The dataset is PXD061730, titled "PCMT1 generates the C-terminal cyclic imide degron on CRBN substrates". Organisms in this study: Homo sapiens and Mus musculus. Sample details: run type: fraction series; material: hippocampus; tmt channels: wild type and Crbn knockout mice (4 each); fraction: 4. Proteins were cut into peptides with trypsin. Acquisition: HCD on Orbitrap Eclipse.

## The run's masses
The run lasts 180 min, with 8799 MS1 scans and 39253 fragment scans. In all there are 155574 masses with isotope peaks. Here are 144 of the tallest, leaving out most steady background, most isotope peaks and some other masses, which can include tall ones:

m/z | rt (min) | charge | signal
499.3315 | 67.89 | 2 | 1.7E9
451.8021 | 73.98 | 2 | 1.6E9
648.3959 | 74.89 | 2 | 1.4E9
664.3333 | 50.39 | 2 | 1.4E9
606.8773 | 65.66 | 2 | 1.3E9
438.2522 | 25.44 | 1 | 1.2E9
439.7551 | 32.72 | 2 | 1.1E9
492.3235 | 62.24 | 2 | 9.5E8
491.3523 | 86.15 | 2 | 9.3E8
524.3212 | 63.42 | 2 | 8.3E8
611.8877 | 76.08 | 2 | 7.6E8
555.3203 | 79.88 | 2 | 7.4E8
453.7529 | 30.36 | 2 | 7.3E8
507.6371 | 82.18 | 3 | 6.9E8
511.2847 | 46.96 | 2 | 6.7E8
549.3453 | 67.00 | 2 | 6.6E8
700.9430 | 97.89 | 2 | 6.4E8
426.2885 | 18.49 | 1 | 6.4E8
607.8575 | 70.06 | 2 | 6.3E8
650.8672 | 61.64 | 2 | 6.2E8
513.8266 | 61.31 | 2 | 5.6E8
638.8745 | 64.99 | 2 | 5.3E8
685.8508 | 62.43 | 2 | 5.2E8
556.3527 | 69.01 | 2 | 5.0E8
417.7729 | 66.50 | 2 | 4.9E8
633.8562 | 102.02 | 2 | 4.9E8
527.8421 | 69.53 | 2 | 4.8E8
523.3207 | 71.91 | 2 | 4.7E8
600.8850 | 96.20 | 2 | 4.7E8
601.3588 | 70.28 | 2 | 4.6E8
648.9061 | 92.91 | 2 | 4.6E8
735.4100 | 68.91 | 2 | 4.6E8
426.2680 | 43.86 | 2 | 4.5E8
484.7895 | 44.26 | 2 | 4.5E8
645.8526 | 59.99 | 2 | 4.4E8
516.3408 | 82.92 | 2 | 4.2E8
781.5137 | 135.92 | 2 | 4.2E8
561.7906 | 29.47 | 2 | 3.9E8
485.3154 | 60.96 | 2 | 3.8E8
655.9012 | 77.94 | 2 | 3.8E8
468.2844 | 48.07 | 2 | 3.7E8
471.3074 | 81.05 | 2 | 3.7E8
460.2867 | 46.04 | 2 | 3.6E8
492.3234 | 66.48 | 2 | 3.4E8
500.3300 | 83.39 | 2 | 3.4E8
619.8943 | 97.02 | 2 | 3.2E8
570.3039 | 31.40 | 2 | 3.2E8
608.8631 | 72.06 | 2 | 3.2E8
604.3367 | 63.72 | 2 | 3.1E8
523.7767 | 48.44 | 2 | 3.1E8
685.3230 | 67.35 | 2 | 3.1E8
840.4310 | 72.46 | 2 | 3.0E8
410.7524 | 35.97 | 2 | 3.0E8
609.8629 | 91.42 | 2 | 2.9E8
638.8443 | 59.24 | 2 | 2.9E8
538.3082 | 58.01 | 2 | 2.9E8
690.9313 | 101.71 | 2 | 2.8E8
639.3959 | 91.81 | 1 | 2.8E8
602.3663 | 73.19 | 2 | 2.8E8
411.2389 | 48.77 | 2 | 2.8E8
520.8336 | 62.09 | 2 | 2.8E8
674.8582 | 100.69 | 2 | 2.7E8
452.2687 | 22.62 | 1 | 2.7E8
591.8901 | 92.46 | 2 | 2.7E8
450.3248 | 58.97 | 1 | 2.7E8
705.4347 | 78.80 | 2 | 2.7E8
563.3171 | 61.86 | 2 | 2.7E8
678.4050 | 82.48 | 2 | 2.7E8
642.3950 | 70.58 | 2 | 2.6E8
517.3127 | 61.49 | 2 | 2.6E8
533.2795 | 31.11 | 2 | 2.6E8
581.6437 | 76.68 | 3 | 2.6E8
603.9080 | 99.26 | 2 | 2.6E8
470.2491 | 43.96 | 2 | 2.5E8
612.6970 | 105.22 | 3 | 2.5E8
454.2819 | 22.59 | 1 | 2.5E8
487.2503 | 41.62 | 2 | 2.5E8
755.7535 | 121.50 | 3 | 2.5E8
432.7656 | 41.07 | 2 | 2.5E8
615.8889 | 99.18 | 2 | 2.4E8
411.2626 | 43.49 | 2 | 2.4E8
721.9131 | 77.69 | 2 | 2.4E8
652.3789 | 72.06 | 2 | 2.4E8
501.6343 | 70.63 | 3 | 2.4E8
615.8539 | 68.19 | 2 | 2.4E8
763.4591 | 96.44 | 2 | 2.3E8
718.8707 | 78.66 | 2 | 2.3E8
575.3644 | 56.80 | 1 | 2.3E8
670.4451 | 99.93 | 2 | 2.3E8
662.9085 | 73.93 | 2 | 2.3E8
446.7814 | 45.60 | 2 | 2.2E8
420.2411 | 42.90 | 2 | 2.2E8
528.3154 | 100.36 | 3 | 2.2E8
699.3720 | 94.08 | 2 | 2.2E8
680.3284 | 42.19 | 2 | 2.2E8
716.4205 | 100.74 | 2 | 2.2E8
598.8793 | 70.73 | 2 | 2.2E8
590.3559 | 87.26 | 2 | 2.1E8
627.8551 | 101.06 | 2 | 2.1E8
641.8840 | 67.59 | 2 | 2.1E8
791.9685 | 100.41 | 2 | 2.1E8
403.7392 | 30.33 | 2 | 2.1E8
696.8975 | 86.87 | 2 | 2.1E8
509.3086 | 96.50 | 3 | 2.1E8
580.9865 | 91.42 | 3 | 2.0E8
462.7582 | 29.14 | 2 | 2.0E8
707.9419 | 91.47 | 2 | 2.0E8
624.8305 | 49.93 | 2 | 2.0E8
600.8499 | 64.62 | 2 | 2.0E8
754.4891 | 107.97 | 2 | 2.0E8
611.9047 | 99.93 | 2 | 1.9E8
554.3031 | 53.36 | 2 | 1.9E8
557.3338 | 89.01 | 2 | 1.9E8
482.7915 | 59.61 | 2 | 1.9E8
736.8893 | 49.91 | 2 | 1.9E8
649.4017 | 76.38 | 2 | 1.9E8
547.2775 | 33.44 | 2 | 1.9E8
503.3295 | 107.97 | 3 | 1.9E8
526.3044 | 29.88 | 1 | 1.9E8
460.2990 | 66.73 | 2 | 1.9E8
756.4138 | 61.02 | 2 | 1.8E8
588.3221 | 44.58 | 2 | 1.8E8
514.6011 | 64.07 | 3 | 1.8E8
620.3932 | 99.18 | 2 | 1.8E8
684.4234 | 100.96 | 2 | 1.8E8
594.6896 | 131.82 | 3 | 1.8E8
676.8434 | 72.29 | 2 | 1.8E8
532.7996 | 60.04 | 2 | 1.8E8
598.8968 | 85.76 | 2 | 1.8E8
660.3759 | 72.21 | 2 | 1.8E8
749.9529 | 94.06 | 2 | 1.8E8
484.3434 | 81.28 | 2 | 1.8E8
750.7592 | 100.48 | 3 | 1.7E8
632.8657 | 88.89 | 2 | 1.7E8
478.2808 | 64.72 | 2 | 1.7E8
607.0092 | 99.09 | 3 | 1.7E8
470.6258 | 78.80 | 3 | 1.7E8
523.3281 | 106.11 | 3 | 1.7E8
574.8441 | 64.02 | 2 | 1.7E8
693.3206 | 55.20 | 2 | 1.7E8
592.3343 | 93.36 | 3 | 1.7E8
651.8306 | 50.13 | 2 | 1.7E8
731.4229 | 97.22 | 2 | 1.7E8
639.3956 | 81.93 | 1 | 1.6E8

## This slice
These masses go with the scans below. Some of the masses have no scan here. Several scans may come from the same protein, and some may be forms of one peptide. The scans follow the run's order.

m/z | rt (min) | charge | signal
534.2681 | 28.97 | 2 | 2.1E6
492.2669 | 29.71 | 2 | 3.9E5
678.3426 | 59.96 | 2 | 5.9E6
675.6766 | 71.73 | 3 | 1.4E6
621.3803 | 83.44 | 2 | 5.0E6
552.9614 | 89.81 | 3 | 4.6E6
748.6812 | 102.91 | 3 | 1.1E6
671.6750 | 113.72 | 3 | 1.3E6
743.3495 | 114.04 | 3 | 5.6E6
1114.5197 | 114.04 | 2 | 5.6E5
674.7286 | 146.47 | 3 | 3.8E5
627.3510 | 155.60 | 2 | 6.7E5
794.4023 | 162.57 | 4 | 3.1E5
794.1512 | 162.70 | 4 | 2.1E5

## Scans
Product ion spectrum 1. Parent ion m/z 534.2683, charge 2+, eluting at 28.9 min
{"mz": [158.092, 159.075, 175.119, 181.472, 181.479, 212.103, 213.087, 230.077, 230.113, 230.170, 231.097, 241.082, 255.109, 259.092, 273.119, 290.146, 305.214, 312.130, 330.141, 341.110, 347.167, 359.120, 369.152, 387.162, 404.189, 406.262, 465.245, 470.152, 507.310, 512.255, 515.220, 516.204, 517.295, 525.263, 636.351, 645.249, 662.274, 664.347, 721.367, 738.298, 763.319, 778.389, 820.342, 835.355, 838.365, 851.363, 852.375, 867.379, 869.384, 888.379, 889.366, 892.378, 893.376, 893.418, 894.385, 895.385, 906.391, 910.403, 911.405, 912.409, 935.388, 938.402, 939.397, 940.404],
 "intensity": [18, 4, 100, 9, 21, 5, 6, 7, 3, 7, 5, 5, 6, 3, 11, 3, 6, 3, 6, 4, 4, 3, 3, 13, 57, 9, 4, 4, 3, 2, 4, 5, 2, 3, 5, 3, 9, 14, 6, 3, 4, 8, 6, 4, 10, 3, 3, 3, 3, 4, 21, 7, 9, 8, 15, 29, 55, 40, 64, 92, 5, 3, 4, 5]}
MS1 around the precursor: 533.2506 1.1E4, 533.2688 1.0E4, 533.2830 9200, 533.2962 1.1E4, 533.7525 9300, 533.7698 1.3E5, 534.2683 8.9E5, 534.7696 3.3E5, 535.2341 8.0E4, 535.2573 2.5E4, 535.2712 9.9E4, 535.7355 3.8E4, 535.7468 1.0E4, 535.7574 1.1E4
Candidate: [TMTpro]-TEEGGDR - near certain, 98%
Labelled peaks: y(1)-NH3 (158.092), y(1) (175.119), internal-GGD (230.077), y(2)-NH3 (273.119), y(2) (290.146), tag ion (305.214), y(3)-NH3 (330.141), y(3) (347.167), internal-EGGD (359.120), y(4)-NH3 (387.162), y(4) (404.189), b(1) (406.262), a(2) (507.310), y(5)-H2O (515.220), y(5)-NH3 (516.204), b(2)-H2O (517.295), precursor-H2O²⁺ (525.263), a(3) (636.351), y(6)-NH3 (645.249), y(6) (662.274), b(3) (664.347), b(4) (721.367), b(5) (778.389), b(6) (893.418)

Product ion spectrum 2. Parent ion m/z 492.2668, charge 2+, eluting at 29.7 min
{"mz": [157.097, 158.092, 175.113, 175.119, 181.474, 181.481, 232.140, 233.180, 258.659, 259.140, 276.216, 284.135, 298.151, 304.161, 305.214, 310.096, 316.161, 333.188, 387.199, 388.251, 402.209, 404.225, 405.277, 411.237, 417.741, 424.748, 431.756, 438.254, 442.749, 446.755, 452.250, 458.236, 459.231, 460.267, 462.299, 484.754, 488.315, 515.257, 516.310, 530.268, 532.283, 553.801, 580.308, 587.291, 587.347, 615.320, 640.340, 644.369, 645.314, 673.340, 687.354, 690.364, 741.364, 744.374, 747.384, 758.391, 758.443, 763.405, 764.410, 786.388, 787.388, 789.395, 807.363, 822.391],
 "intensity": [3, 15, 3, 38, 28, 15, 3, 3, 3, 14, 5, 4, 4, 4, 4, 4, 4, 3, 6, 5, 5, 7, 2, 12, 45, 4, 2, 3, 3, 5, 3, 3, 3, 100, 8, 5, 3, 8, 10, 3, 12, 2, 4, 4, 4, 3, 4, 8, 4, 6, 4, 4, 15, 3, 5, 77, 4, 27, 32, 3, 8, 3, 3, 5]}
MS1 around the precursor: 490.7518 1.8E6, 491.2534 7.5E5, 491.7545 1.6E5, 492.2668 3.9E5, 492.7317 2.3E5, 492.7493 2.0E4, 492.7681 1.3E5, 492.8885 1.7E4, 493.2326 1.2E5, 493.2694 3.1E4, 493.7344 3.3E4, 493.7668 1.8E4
Candidate: [TMTpro]-M[Oxidation]GAAASR - very likely, 90%
Labelled peaks: y(1)-NH3 (158.092), y(1) (175.119), tag ion (305.214), y(3)-NH3 (316.161), y(3) (333.188), y(4)-NH3 (387.199), y(4) (404.225), b(1) (452.250), y(5)-NH3 (458.236), precursor-CH4SO²⁺ (460.267), y(6)-NH3 (515.257), b(3)-CH4SO (516.310), y(6) (532.283), b(3) (580.308), b(4)-CH4SO (587.347)

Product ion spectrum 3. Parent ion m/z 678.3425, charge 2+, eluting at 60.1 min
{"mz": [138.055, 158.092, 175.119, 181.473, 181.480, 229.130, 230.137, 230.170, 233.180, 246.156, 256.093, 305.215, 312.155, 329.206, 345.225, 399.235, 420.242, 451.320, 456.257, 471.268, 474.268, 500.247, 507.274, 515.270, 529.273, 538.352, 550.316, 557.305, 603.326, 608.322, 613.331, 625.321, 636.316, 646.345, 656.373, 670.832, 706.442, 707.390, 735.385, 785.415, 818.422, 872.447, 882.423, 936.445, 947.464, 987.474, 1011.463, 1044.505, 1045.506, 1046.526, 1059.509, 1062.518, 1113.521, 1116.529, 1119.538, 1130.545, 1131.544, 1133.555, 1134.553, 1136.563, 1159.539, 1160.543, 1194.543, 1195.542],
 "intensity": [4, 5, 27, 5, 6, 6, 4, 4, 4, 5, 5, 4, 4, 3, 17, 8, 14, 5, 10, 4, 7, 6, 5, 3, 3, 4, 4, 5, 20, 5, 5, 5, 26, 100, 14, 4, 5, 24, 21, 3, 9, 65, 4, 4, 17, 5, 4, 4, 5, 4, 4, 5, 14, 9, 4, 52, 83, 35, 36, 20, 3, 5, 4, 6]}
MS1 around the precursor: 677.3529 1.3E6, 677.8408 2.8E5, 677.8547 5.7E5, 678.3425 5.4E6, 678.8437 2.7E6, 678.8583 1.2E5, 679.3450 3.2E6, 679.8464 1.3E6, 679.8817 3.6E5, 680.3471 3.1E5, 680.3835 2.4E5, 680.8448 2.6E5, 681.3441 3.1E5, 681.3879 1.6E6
Candidate: [TMTpro]-DSEVM[Oxidation]EVAR - near certain, 99%
Labelled peaks: y(1)-NH3 (158.092), y(1) (175.119), y(2)-NH3 (229.130), y(2) (246.156), tag ion (305.215), y(3) (345.225), b(1) (420.242), y(4)-H2O (456.257), y(4) (474.268), b(2) (507.274), y(5)-CH4SO (557.305), a(3) (608.322), b(3) (636.316), precursor-CH4SO²⁺ (646.345), y(6)-CH4SO (656.373), a(4) (707.390), b(4) (735.385), y(7)-CH4SO (785.415), b(5)-CH4SO (818.422), y(8)-CH4SO (872.447), b(5) (882.423), y(8) (936.445), b(6)-CH4SO (947.464), b(6) (1011.463), b(7)-CH4SO (1046.526)

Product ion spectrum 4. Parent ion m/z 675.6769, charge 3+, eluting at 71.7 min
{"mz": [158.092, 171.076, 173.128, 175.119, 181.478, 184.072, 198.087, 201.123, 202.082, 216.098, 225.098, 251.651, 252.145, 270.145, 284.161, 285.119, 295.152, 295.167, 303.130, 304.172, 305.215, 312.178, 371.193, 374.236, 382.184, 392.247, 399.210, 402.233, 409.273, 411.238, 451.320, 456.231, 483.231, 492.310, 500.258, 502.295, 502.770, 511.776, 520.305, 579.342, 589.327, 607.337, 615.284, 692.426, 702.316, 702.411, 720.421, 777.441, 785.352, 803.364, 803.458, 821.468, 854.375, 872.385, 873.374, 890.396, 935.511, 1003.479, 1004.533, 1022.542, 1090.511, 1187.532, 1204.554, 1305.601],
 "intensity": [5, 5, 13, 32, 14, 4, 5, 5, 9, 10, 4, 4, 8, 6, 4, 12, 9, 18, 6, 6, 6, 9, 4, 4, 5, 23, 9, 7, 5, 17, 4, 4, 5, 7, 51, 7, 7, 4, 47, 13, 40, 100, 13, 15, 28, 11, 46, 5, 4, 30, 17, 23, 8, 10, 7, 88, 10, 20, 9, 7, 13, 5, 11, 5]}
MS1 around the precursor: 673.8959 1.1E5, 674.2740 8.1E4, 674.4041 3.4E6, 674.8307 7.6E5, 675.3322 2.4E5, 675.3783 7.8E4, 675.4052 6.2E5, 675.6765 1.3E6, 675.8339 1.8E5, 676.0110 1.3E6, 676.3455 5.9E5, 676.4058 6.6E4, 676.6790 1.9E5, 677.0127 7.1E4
Candidate: [TMTpro]-SQSLTNSLSTSDTSHR - near certain, 99%
Labelled peaks: y(1)-NH3 (158.092), internal-SL-CO (173.128), y(1) (175.119), internal-NS-H2O (184.072), internal-QS-H2O (198.087), internal-SL (201.123), internal-NS (202.082), internal-QS (216.098), internal-SH (225.098), internal-TNS-H2O (285.119), y(2)-NH3 (295.152), internal-TNS (303.130), tag ion (305.215), y(2) (312.178), y(3)-NH3 (382.184), b(1) (392.247), y(3) (399.210), y(4)-NH3 (483.231), a(2) (492.310), y(4) (500.258), b(2)-H2O (502.295), b(2) (520.305), a(3) (579.342), b(3)-H2O (589.327), b(3) (607.337), y(5) (615.284), a(4) (692.426), y(6) (702.316), b(4)-H2O (702.411), b(4) (720.421), y(7)-H2O (785.352), y(7) (803.364), b(5)-H2O (803.458), b(5) (821.468), y(8)-H2O (872.385), y(8)-NH3 (873.374), y(8) (890.396), b(6) (935.511), y(9) (1003.479), b(7)-H2O (1004.533), b(7) (1022.542), y(10) (1090.511), y(11)-NH3 (1187.532), y(11) (1204.554), y(12) (1305.601)

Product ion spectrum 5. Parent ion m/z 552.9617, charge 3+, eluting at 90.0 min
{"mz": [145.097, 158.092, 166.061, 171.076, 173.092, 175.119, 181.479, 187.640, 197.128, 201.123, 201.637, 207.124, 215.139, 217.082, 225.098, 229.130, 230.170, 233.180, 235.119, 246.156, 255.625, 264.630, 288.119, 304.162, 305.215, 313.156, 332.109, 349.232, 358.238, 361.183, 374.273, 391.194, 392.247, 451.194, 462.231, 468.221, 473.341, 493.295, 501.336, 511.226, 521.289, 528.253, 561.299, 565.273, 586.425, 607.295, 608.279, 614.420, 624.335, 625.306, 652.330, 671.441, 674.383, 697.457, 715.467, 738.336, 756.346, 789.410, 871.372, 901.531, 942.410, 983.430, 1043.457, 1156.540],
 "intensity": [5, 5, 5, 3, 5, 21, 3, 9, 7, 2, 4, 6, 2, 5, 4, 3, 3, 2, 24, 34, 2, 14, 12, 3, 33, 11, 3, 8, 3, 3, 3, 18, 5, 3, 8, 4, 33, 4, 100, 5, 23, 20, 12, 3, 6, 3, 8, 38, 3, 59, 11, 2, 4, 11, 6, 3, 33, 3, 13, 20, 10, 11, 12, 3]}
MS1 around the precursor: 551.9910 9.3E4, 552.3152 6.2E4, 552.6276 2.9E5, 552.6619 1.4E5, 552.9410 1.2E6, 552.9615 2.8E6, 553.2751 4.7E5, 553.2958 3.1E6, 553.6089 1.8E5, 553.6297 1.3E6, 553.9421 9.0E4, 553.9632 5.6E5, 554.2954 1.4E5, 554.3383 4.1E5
Candidate: [TMTpro]-PVLTADMPHSER - near certain, 99%
Labelled peaks: internal-TA-CO (145.097), y(1)-NH3 (158.092), internal-TA (173.092), y(1) (175.119), internal-LT-H2O (197.128), internal-PH-CO (207.124), internal-LT (215.139), internal-SE (217.082), internal-HS (225.098), internal-PH (235.119), y(4)-H2O²⁺ (255.625), y(4)²⁺ (264.630), internal-TAD (288.119), y(2) (304.162), tag ion (305.215), y(5)²⁺ (313.156), a(1) (374.273), y(3) (391.194), internal-PHSE (451.194), a(2) (473.341), b(2) (501.336), y(4)-NH3 (511.226), y(4) (528.253), a(3) (586.425), y(5)-H2O (607.295), y(5)-NH3 (608.279), b(3) (614.420), y(5) (625.306), b(4)-H2O (697.457), b(4) (715.467), y(6)-H2O (738.336), y(6) (756.346), y(7) (871.372), b(6) (901.531), y(8) (942.410), y(9) (1043.457), y(10) (1156.540)

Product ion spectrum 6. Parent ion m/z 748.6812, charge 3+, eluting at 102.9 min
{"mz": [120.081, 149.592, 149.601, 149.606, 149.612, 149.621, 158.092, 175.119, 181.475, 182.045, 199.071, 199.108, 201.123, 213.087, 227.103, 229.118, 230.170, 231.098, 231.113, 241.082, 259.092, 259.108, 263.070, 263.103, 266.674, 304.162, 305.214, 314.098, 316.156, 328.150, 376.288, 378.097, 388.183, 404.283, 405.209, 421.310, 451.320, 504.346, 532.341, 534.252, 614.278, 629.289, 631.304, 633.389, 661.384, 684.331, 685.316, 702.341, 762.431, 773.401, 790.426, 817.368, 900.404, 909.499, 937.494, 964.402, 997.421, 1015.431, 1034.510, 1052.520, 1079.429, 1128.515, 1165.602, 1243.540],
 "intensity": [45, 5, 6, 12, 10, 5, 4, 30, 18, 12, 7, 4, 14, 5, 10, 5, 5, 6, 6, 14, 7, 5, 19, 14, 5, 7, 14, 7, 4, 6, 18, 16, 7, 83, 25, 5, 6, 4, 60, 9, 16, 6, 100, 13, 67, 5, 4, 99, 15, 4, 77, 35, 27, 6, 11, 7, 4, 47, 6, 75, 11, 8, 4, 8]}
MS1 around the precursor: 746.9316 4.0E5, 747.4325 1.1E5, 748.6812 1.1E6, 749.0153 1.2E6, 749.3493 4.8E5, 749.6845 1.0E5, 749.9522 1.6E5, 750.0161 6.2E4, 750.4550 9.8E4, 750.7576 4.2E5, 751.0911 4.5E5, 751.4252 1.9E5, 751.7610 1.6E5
Candidate: [TMTpro]-VQEEFDIDM[Oxidation]DAPETER - near certain, 99%
Labelled peaks: immonium F (120.081), y(1)-NH3 (158.092), y(1) (175.119), internal-PE-CO (199.108), internal-DI-CO (201.123), internal-ET-H2O (213.087), internal-PE (227.103), internal-DI (229.118), internal-ET (231.098), internal-EE-H2O (241.082), internal-EE (259.092), internal-DM[Oxidation] (263.070), internal-FD (263.103), y(2) (304.162), tag ion (305.214), y(5)²⁺ (316.156), internal-PET (328.150), a(1) (376.288), internal-DM[Oxidation]D (378.097), y(3)-NH3 (388.183), b(1) (404.283), y(3) (405.209), a(2) (504.346), b(2) (532.341), y(4) (534.252), y(5)-NH3 (614.278), y(5) (631.304), a(3) (633.389), b(3) (661.384), y(6)-H2O (684.331), y(6)-NH3 (685.316), y(6) (702.341), a(4) (762.431), b(4)-NH3 (773.401), b(4) (790.426), y(7) (817.368), y(8)-CH4SO (900.404), a(5) (909.499), b(5) (937.494), y(8) (964.402), y(9)-CH4SO (1015.431), b(6)-H2O (1034.510), b(6) (1052.520), y(9) (1079.429), y(10)-CH4SO (1128.515), b(7) (1165.602), y(11)-CH4SO (1243.540)

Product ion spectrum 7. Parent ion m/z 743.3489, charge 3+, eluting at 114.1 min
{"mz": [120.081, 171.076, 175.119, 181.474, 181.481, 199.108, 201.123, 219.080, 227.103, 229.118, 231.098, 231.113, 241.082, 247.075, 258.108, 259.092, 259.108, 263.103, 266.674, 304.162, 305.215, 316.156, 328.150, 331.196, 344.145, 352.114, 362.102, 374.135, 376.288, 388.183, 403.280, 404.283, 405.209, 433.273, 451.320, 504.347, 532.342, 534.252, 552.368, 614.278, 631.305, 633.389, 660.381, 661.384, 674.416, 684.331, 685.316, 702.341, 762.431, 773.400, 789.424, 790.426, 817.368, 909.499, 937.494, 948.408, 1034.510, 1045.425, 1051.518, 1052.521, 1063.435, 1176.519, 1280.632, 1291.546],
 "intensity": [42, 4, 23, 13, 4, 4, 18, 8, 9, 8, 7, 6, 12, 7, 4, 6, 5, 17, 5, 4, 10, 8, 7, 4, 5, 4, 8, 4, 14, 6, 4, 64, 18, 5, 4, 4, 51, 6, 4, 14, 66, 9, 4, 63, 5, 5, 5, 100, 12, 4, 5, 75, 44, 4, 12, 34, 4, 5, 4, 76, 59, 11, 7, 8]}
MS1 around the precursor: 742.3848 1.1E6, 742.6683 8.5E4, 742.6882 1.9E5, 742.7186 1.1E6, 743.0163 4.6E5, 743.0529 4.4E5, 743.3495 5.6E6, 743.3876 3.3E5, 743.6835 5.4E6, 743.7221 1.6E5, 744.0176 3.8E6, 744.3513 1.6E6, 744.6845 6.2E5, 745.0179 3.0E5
Against scan 6, this peptide measures about 16.00 Da lighter. The peaks in common include scan 6's y(1), y(2), y(3), y(4), y(5), y(5)²⁺, y(6) and y(7). Shifted by that mass: that scan's y(8) to 948.408, y(9) to 1063.435.
Candidate: [TMTpro]-VQEEFDIDMDAPETER - near certain, 99%
Labelled peaks: immonium F (120.081), y(1) (175.119), internal-PE-CO (199.108), internal-DI-CO (201.123), internal-DM-CO (219.080), internal-PE (227.103), internal-DI (229.118), internal-ET (231.098), internal-EE-H2O (241.082), internal-DM (247.075), internal-QE (258.108), internal-EE (259.092), internal-FD (263.103), y(2) (304.162), tag ion (305.215), y(5)²⁺ (316.156), internal-PET (328.150), internal-DID (344.145), internal-DMD (362.102), a(1) (376.288), y(3)-NH3 (388.183), b(1) (404.283), y(3) (405.209), a(2) (504.347), b(2) (532.342), y(4) (534.252), y(5)-NH3 (614.278), y(5) (631.305), a(3) (633.389), b(3) (661.384), y(6)-H2O (684.331), y(6)-NH3 (685.316), y(6) (702.341), a(4) (762.431), b(4)-NH3 (773.400), b(4) (790.426), y(7) (817.368), a(5) (909.499), b(5) (937.494), y(8) (948.408), b(6)-H2O (1034.510), y(9)-H2O (1045.425), b(6) (1052.521), y(9) (1063.435), y(10) (1176.519), b(8) (1280.632), y(11) (1291.546)

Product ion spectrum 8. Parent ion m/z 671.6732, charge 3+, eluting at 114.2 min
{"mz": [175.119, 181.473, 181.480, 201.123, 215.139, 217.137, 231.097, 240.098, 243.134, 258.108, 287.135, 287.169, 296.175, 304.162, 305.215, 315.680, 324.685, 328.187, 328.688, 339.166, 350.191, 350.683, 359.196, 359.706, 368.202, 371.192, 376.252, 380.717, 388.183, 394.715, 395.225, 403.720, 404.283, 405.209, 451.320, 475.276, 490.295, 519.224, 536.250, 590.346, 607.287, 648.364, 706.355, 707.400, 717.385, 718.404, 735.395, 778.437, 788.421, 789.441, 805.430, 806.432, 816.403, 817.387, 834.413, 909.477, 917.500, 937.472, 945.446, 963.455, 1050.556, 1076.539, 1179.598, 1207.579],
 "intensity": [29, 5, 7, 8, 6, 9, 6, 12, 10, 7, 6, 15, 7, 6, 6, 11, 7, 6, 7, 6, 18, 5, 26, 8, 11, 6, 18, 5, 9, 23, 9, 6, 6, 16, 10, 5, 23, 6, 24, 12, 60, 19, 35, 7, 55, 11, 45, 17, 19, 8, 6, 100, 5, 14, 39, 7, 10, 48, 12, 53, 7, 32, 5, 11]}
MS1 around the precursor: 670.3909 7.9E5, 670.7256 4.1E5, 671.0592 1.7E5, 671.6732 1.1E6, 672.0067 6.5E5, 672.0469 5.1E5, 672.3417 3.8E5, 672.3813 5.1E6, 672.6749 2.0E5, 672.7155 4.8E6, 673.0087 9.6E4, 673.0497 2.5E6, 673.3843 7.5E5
Candidate: [TMTpro]-ANTGSAMLEQVAMTER - near certain, 99%
Labelled peaks: y(1) (175.119), internal-LE-CO (215.139), internal-TE (231.097), internal-EQ-H2O (240.098), internal-LE (243.134), internal-EQ (258.108), y(2)-NH3 (287.135), y(2) (304.162), tag ion (305.215), internal-LEQ (371.192), b(1) (376.252), y(3)-NH3 (388.183), y(3) (405.209), b(2) (490.295), y(4)-NH3 (519.224), y(4) (536.250), y(5) (607.287), b(4) (648.364), y(6) (706.355), a(5) (707.400), b(5)-H2O (717.385), b(5) (735.395), a(6) (778.437), b(6)-H2O (788.421), b(6) (806.432), y(7)-H2O (816.403), y(7)-NH3 (817.387), y(7) (834.413), a(7) (909.477), b(7) (937.472), y(8)-H2O (945.446), y(8) (963.455), b(8) (1050.556), y(9) (1076.539), b(9) (1179.598), y(10) (1207.579)

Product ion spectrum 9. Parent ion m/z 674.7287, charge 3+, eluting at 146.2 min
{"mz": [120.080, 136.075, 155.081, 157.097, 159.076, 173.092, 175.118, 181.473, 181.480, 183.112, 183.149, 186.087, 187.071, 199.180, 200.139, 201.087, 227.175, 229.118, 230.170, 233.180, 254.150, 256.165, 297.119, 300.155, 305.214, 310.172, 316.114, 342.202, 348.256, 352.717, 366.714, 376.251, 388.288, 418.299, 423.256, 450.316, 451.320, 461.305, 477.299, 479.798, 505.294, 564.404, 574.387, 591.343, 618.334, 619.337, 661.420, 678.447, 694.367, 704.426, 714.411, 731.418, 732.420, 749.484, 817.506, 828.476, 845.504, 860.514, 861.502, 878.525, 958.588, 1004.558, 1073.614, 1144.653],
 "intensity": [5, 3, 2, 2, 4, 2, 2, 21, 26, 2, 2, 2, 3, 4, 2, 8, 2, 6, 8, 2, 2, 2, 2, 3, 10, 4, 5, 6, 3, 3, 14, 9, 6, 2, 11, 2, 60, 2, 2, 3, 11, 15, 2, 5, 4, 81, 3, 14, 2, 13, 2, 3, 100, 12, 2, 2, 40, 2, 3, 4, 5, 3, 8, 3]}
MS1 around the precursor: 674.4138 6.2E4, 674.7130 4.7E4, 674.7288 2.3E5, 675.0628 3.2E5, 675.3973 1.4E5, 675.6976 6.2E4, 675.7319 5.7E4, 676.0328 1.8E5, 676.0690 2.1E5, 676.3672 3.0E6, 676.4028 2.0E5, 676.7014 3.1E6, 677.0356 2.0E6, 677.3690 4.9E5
Candidate: [TMTpro]-AENLLLDAEANIK[TMTpro] - near certain, 99%
Labelled peaks: internal-DA-CO (159.076), internal-AE-CO (173.092), internal-AN (186.087), internal-DA (187.071), internal-LL-CO (199.180), internal-AE (201.087), internal-LL (227.175), internal-LD (229.118), internal-LDA (300.155), tag ion (305.214), internal-DAE (316.114), internal-LLD (342.202), a(1) (348.256), b(1) (376.251), y(1) (451.320), a(2) (477.299), b(2) (505.294), y(2) (564.404), a(3) (591.343), b(3) (619.337), y(3)-NH3 (661.420), y(3) (678.447), a(4) (704.426), b(4)-H2O (714.411), b(4) (732.420), y(4) (749.484), a(5) (817.506), b(5)-NH3 (828.476), b(5) (845.504), y(5)-H2O (860.514), y(5)-NH3 (861.502), y(5) (878.525), b(6) (958.588), b(7) (1073.614), b(8) (1144.653)

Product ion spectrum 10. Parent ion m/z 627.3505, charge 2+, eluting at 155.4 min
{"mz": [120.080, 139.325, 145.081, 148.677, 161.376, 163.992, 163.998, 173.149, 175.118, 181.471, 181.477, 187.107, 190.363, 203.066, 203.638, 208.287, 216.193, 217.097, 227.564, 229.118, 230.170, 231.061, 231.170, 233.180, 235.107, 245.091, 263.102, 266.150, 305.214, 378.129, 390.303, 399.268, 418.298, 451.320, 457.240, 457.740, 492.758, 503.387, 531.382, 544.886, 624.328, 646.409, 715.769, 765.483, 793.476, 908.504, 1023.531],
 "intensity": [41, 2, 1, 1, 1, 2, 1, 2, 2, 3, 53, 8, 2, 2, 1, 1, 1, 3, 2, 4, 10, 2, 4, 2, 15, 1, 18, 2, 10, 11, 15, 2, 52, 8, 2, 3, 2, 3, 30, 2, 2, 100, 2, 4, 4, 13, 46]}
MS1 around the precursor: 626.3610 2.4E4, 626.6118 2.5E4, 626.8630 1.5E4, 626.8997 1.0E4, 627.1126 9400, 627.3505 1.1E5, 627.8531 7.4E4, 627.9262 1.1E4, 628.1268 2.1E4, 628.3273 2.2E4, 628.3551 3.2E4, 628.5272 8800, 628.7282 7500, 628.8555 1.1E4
Candidate: [TMTpro]-LLDFDDVL - very likely, 95%
Labelled peaks: immonium F (120.080), internal-DD-CO (203.066), internal-LD (229.118), internal-DD (231.061), y(2) (231.170), internal-DF-CO (235.107), internal-DF (263.102), tag ion (305.214), internal-DFD (378.129), a(1) (390.303), b(1) (418.298), a(2) (503.387), b(2) (531.382), b(3) (646.409), a(4) (765.483), b(4) (793.476), b(5) (908.504), b(6) (1023.531)

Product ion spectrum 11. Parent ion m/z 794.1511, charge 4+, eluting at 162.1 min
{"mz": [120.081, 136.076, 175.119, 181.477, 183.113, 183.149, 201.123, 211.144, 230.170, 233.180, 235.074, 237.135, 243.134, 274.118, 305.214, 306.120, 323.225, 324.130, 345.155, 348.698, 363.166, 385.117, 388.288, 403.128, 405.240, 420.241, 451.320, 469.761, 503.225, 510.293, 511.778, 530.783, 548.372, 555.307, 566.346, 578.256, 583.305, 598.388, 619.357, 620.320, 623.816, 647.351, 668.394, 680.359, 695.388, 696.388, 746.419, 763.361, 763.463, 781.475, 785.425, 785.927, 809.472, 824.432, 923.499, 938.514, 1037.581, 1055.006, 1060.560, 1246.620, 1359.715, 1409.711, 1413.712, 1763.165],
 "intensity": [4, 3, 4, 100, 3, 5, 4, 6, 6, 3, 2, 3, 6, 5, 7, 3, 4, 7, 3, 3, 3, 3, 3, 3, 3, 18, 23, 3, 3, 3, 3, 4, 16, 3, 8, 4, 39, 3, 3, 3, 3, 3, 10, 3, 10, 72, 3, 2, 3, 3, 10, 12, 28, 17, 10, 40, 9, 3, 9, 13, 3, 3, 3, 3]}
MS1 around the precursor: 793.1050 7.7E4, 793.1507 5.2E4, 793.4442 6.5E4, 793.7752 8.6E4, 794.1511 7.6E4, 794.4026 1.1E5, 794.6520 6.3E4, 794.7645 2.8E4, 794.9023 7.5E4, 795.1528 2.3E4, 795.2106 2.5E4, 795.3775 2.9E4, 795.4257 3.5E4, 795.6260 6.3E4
Candidate: [TMTpro]-DYIIEVM[Oxidation]DSSMPLIGEHVEEDK[TMTpro] - toss-up, 50%; else [TMTpro]-DYIIEVMDSSM[Oxidation]PLIGEHVEEDK[TMTpro] - toss-up, 45%
These differ only in where the modification sits.
Labelled peaks (first sequence): immonium Y (136.076), internal-PL-CO (183.149), internal-PL (211.144), internal-HV (237.135), internal-IE (243.134), tag ion (305.214), internal-GEH-H2O (306.120), internal-GEH (324.130), b(1) (420.241), y(1) (451.320), internal-PLIGE (510.293), y(6)²⁺ (530.783), a(2) (555.307), y(2) (566.346), b(2) (583.305), y(8)²⁺ (623.816), internal-PLIGEH (647.351), a(3) (668.394), y(9)²⁺ (680.359), y(3) (695.388), b(3) (696.388), a(4) (781.475), y(11)²⁺ (785.425), y(11)²⁺ iso1 (785.927), b(4) (809.472), y(4) (824.432), y(5) (923.499), b(5) (938.514), b(6) (1037.581), y(6) (1060.560), y(8) (1246.620), y(9) (1359.715), b(10)-CH4SO (1409.711)

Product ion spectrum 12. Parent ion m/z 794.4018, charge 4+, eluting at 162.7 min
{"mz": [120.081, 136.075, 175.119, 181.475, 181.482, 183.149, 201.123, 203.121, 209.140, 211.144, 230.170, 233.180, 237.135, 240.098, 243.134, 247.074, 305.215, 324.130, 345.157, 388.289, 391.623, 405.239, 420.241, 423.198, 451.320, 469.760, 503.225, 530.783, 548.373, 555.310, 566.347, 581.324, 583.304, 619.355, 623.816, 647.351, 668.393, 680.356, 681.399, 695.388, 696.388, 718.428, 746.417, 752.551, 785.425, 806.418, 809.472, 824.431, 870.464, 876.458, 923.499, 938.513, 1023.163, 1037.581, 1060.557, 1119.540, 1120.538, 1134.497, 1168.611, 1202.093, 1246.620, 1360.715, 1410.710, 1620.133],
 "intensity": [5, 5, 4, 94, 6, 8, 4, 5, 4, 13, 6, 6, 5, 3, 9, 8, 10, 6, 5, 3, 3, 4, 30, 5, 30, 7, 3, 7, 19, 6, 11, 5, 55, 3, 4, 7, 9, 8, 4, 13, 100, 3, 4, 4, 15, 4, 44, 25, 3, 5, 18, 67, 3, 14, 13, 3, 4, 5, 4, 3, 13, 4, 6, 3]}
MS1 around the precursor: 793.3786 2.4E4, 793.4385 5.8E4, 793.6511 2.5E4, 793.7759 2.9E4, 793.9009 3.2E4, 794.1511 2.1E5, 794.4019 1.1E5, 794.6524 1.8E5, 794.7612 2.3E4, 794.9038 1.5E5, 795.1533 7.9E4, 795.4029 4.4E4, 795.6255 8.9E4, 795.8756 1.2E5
Candidate: [TMTpro]-DYIIEVMDSSM[Oxidation]PLIGEHVEEDK[TMTpro] via the M+1 peak - likely, 80%; else [TMTpro]-DYIIEVM[Oxidation]DSSMPLIGEHVEEDK[TMTpro] via the M+1 peak - long shot, 15%
These differ only in where the modification sits.
Labelled peaks (first sequence): immonium Y (136.075), internal-PL-CO (183.149), internal-HV-CO (209.140), internal-PL (211.144), internal-HV (237.135), internal-IE (243.134), internal-MD (247.074), tag ion (305.215), internal-GEH (324.130), b(1) (420.241), internal-GEHV (423.198), y(1) (451.320), y(6)²⁺ (530.783), a(2) (555.310), y(2) (566.347), b(2) (583.304), y(8)²⁺ (623.816), internal-PLIGEH (647.351), a(3) (668.393), y(9)²⁺ (680.356), y(3) (695.388), b(3) (696.388), y(11)²⁺ (785.425), y(4)-H2O (806.418), b(4) (809.472), y(4) (824.431), y(5) (923.499), b(5) (938.513), b(6) (1037.581), y(6) (1060.557), y(8) (1246.620)

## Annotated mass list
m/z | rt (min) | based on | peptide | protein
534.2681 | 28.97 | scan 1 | [TMTpro]-TEEGGDR | Mark4 (or a close relative)
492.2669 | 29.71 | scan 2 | [TMTpro]-M[Oxidation]GAAASR | Nsmf
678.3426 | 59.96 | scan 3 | [TMTpro]-DSEVM[Oxidation]EVAR | Akap12
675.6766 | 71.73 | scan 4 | [TMTpro]-SQSLTNSLSTSDTSHR | Syn3
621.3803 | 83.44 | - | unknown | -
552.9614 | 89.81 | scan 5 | [TMTpro]-PVLTADMPHSER | Akap12
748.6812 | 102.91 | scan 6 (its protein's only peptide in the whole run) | [TMTpro]-VQEEFDIDM[Oxidation]DAPETER | Pcp4 (rests on one peptide)
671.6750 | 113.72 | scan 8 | [TMTpro]-ANTGSAMLEQVAMTER | Syn3
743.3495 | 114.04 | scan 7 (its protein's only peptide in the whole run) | [TMTpro]-VQEEFDIDMDAPETER | Pcp4 (rests on one peptide)
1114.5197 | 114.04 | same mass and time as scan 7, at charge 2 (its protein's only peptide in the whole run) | [TMTpro]-VQEEFDIDMDAPETER | Pcp4 (rests on one peptide)
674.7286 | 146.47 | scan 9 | [TMTpro]-AENLLLDAEANIK[TMTpro] | Mark4
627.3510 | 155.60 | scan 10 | [TMTpro]-LLDFDDVL | Nsmf
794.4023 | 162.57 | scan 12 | [TMTpro]-DYIIEVMDSSM[Oxidation]PLIGEHVEEDK[TMTpro] via the M+1 peak (site uncertain) | Syn3
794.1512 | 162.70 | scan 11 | [TMTpro]-DYIIEVM[Oxidation]DSSMPLIGEHVEEDK[TMTpro] (site uncertain) | Syn3

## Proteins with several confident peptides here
- Scans 1 and 9: 2 peptides of MAP/microtubule affinity-regulating kinase 4 (Mark4, Q8CIP4). These scans cover residues 184-196 and 371-377 of its 752 residues. 1 of the peptides could also come from a close relative.
- Scans 2 and 10: 2 peptides of NMDA receptor synaptonuclear signaling and neuronal migration factor (Nsmf, Q99NF2). These scans cover residues 1-7 and 525-532 of its 532 residues.
- Scans 3 and 5: 2 peptides of A-kinase anchor protein 12 (Akap12, Q9WTQ5). These scans cover residues 1271-1279 and 1334-1345 of its 1684 residues.
- Scans 4, 8, 11 and 12: 3 peptides of Synapsin-3 (Syn3, Q8JZP2). These scans cover residues 315-330, 360-381 and 538-553 of its 579 residues.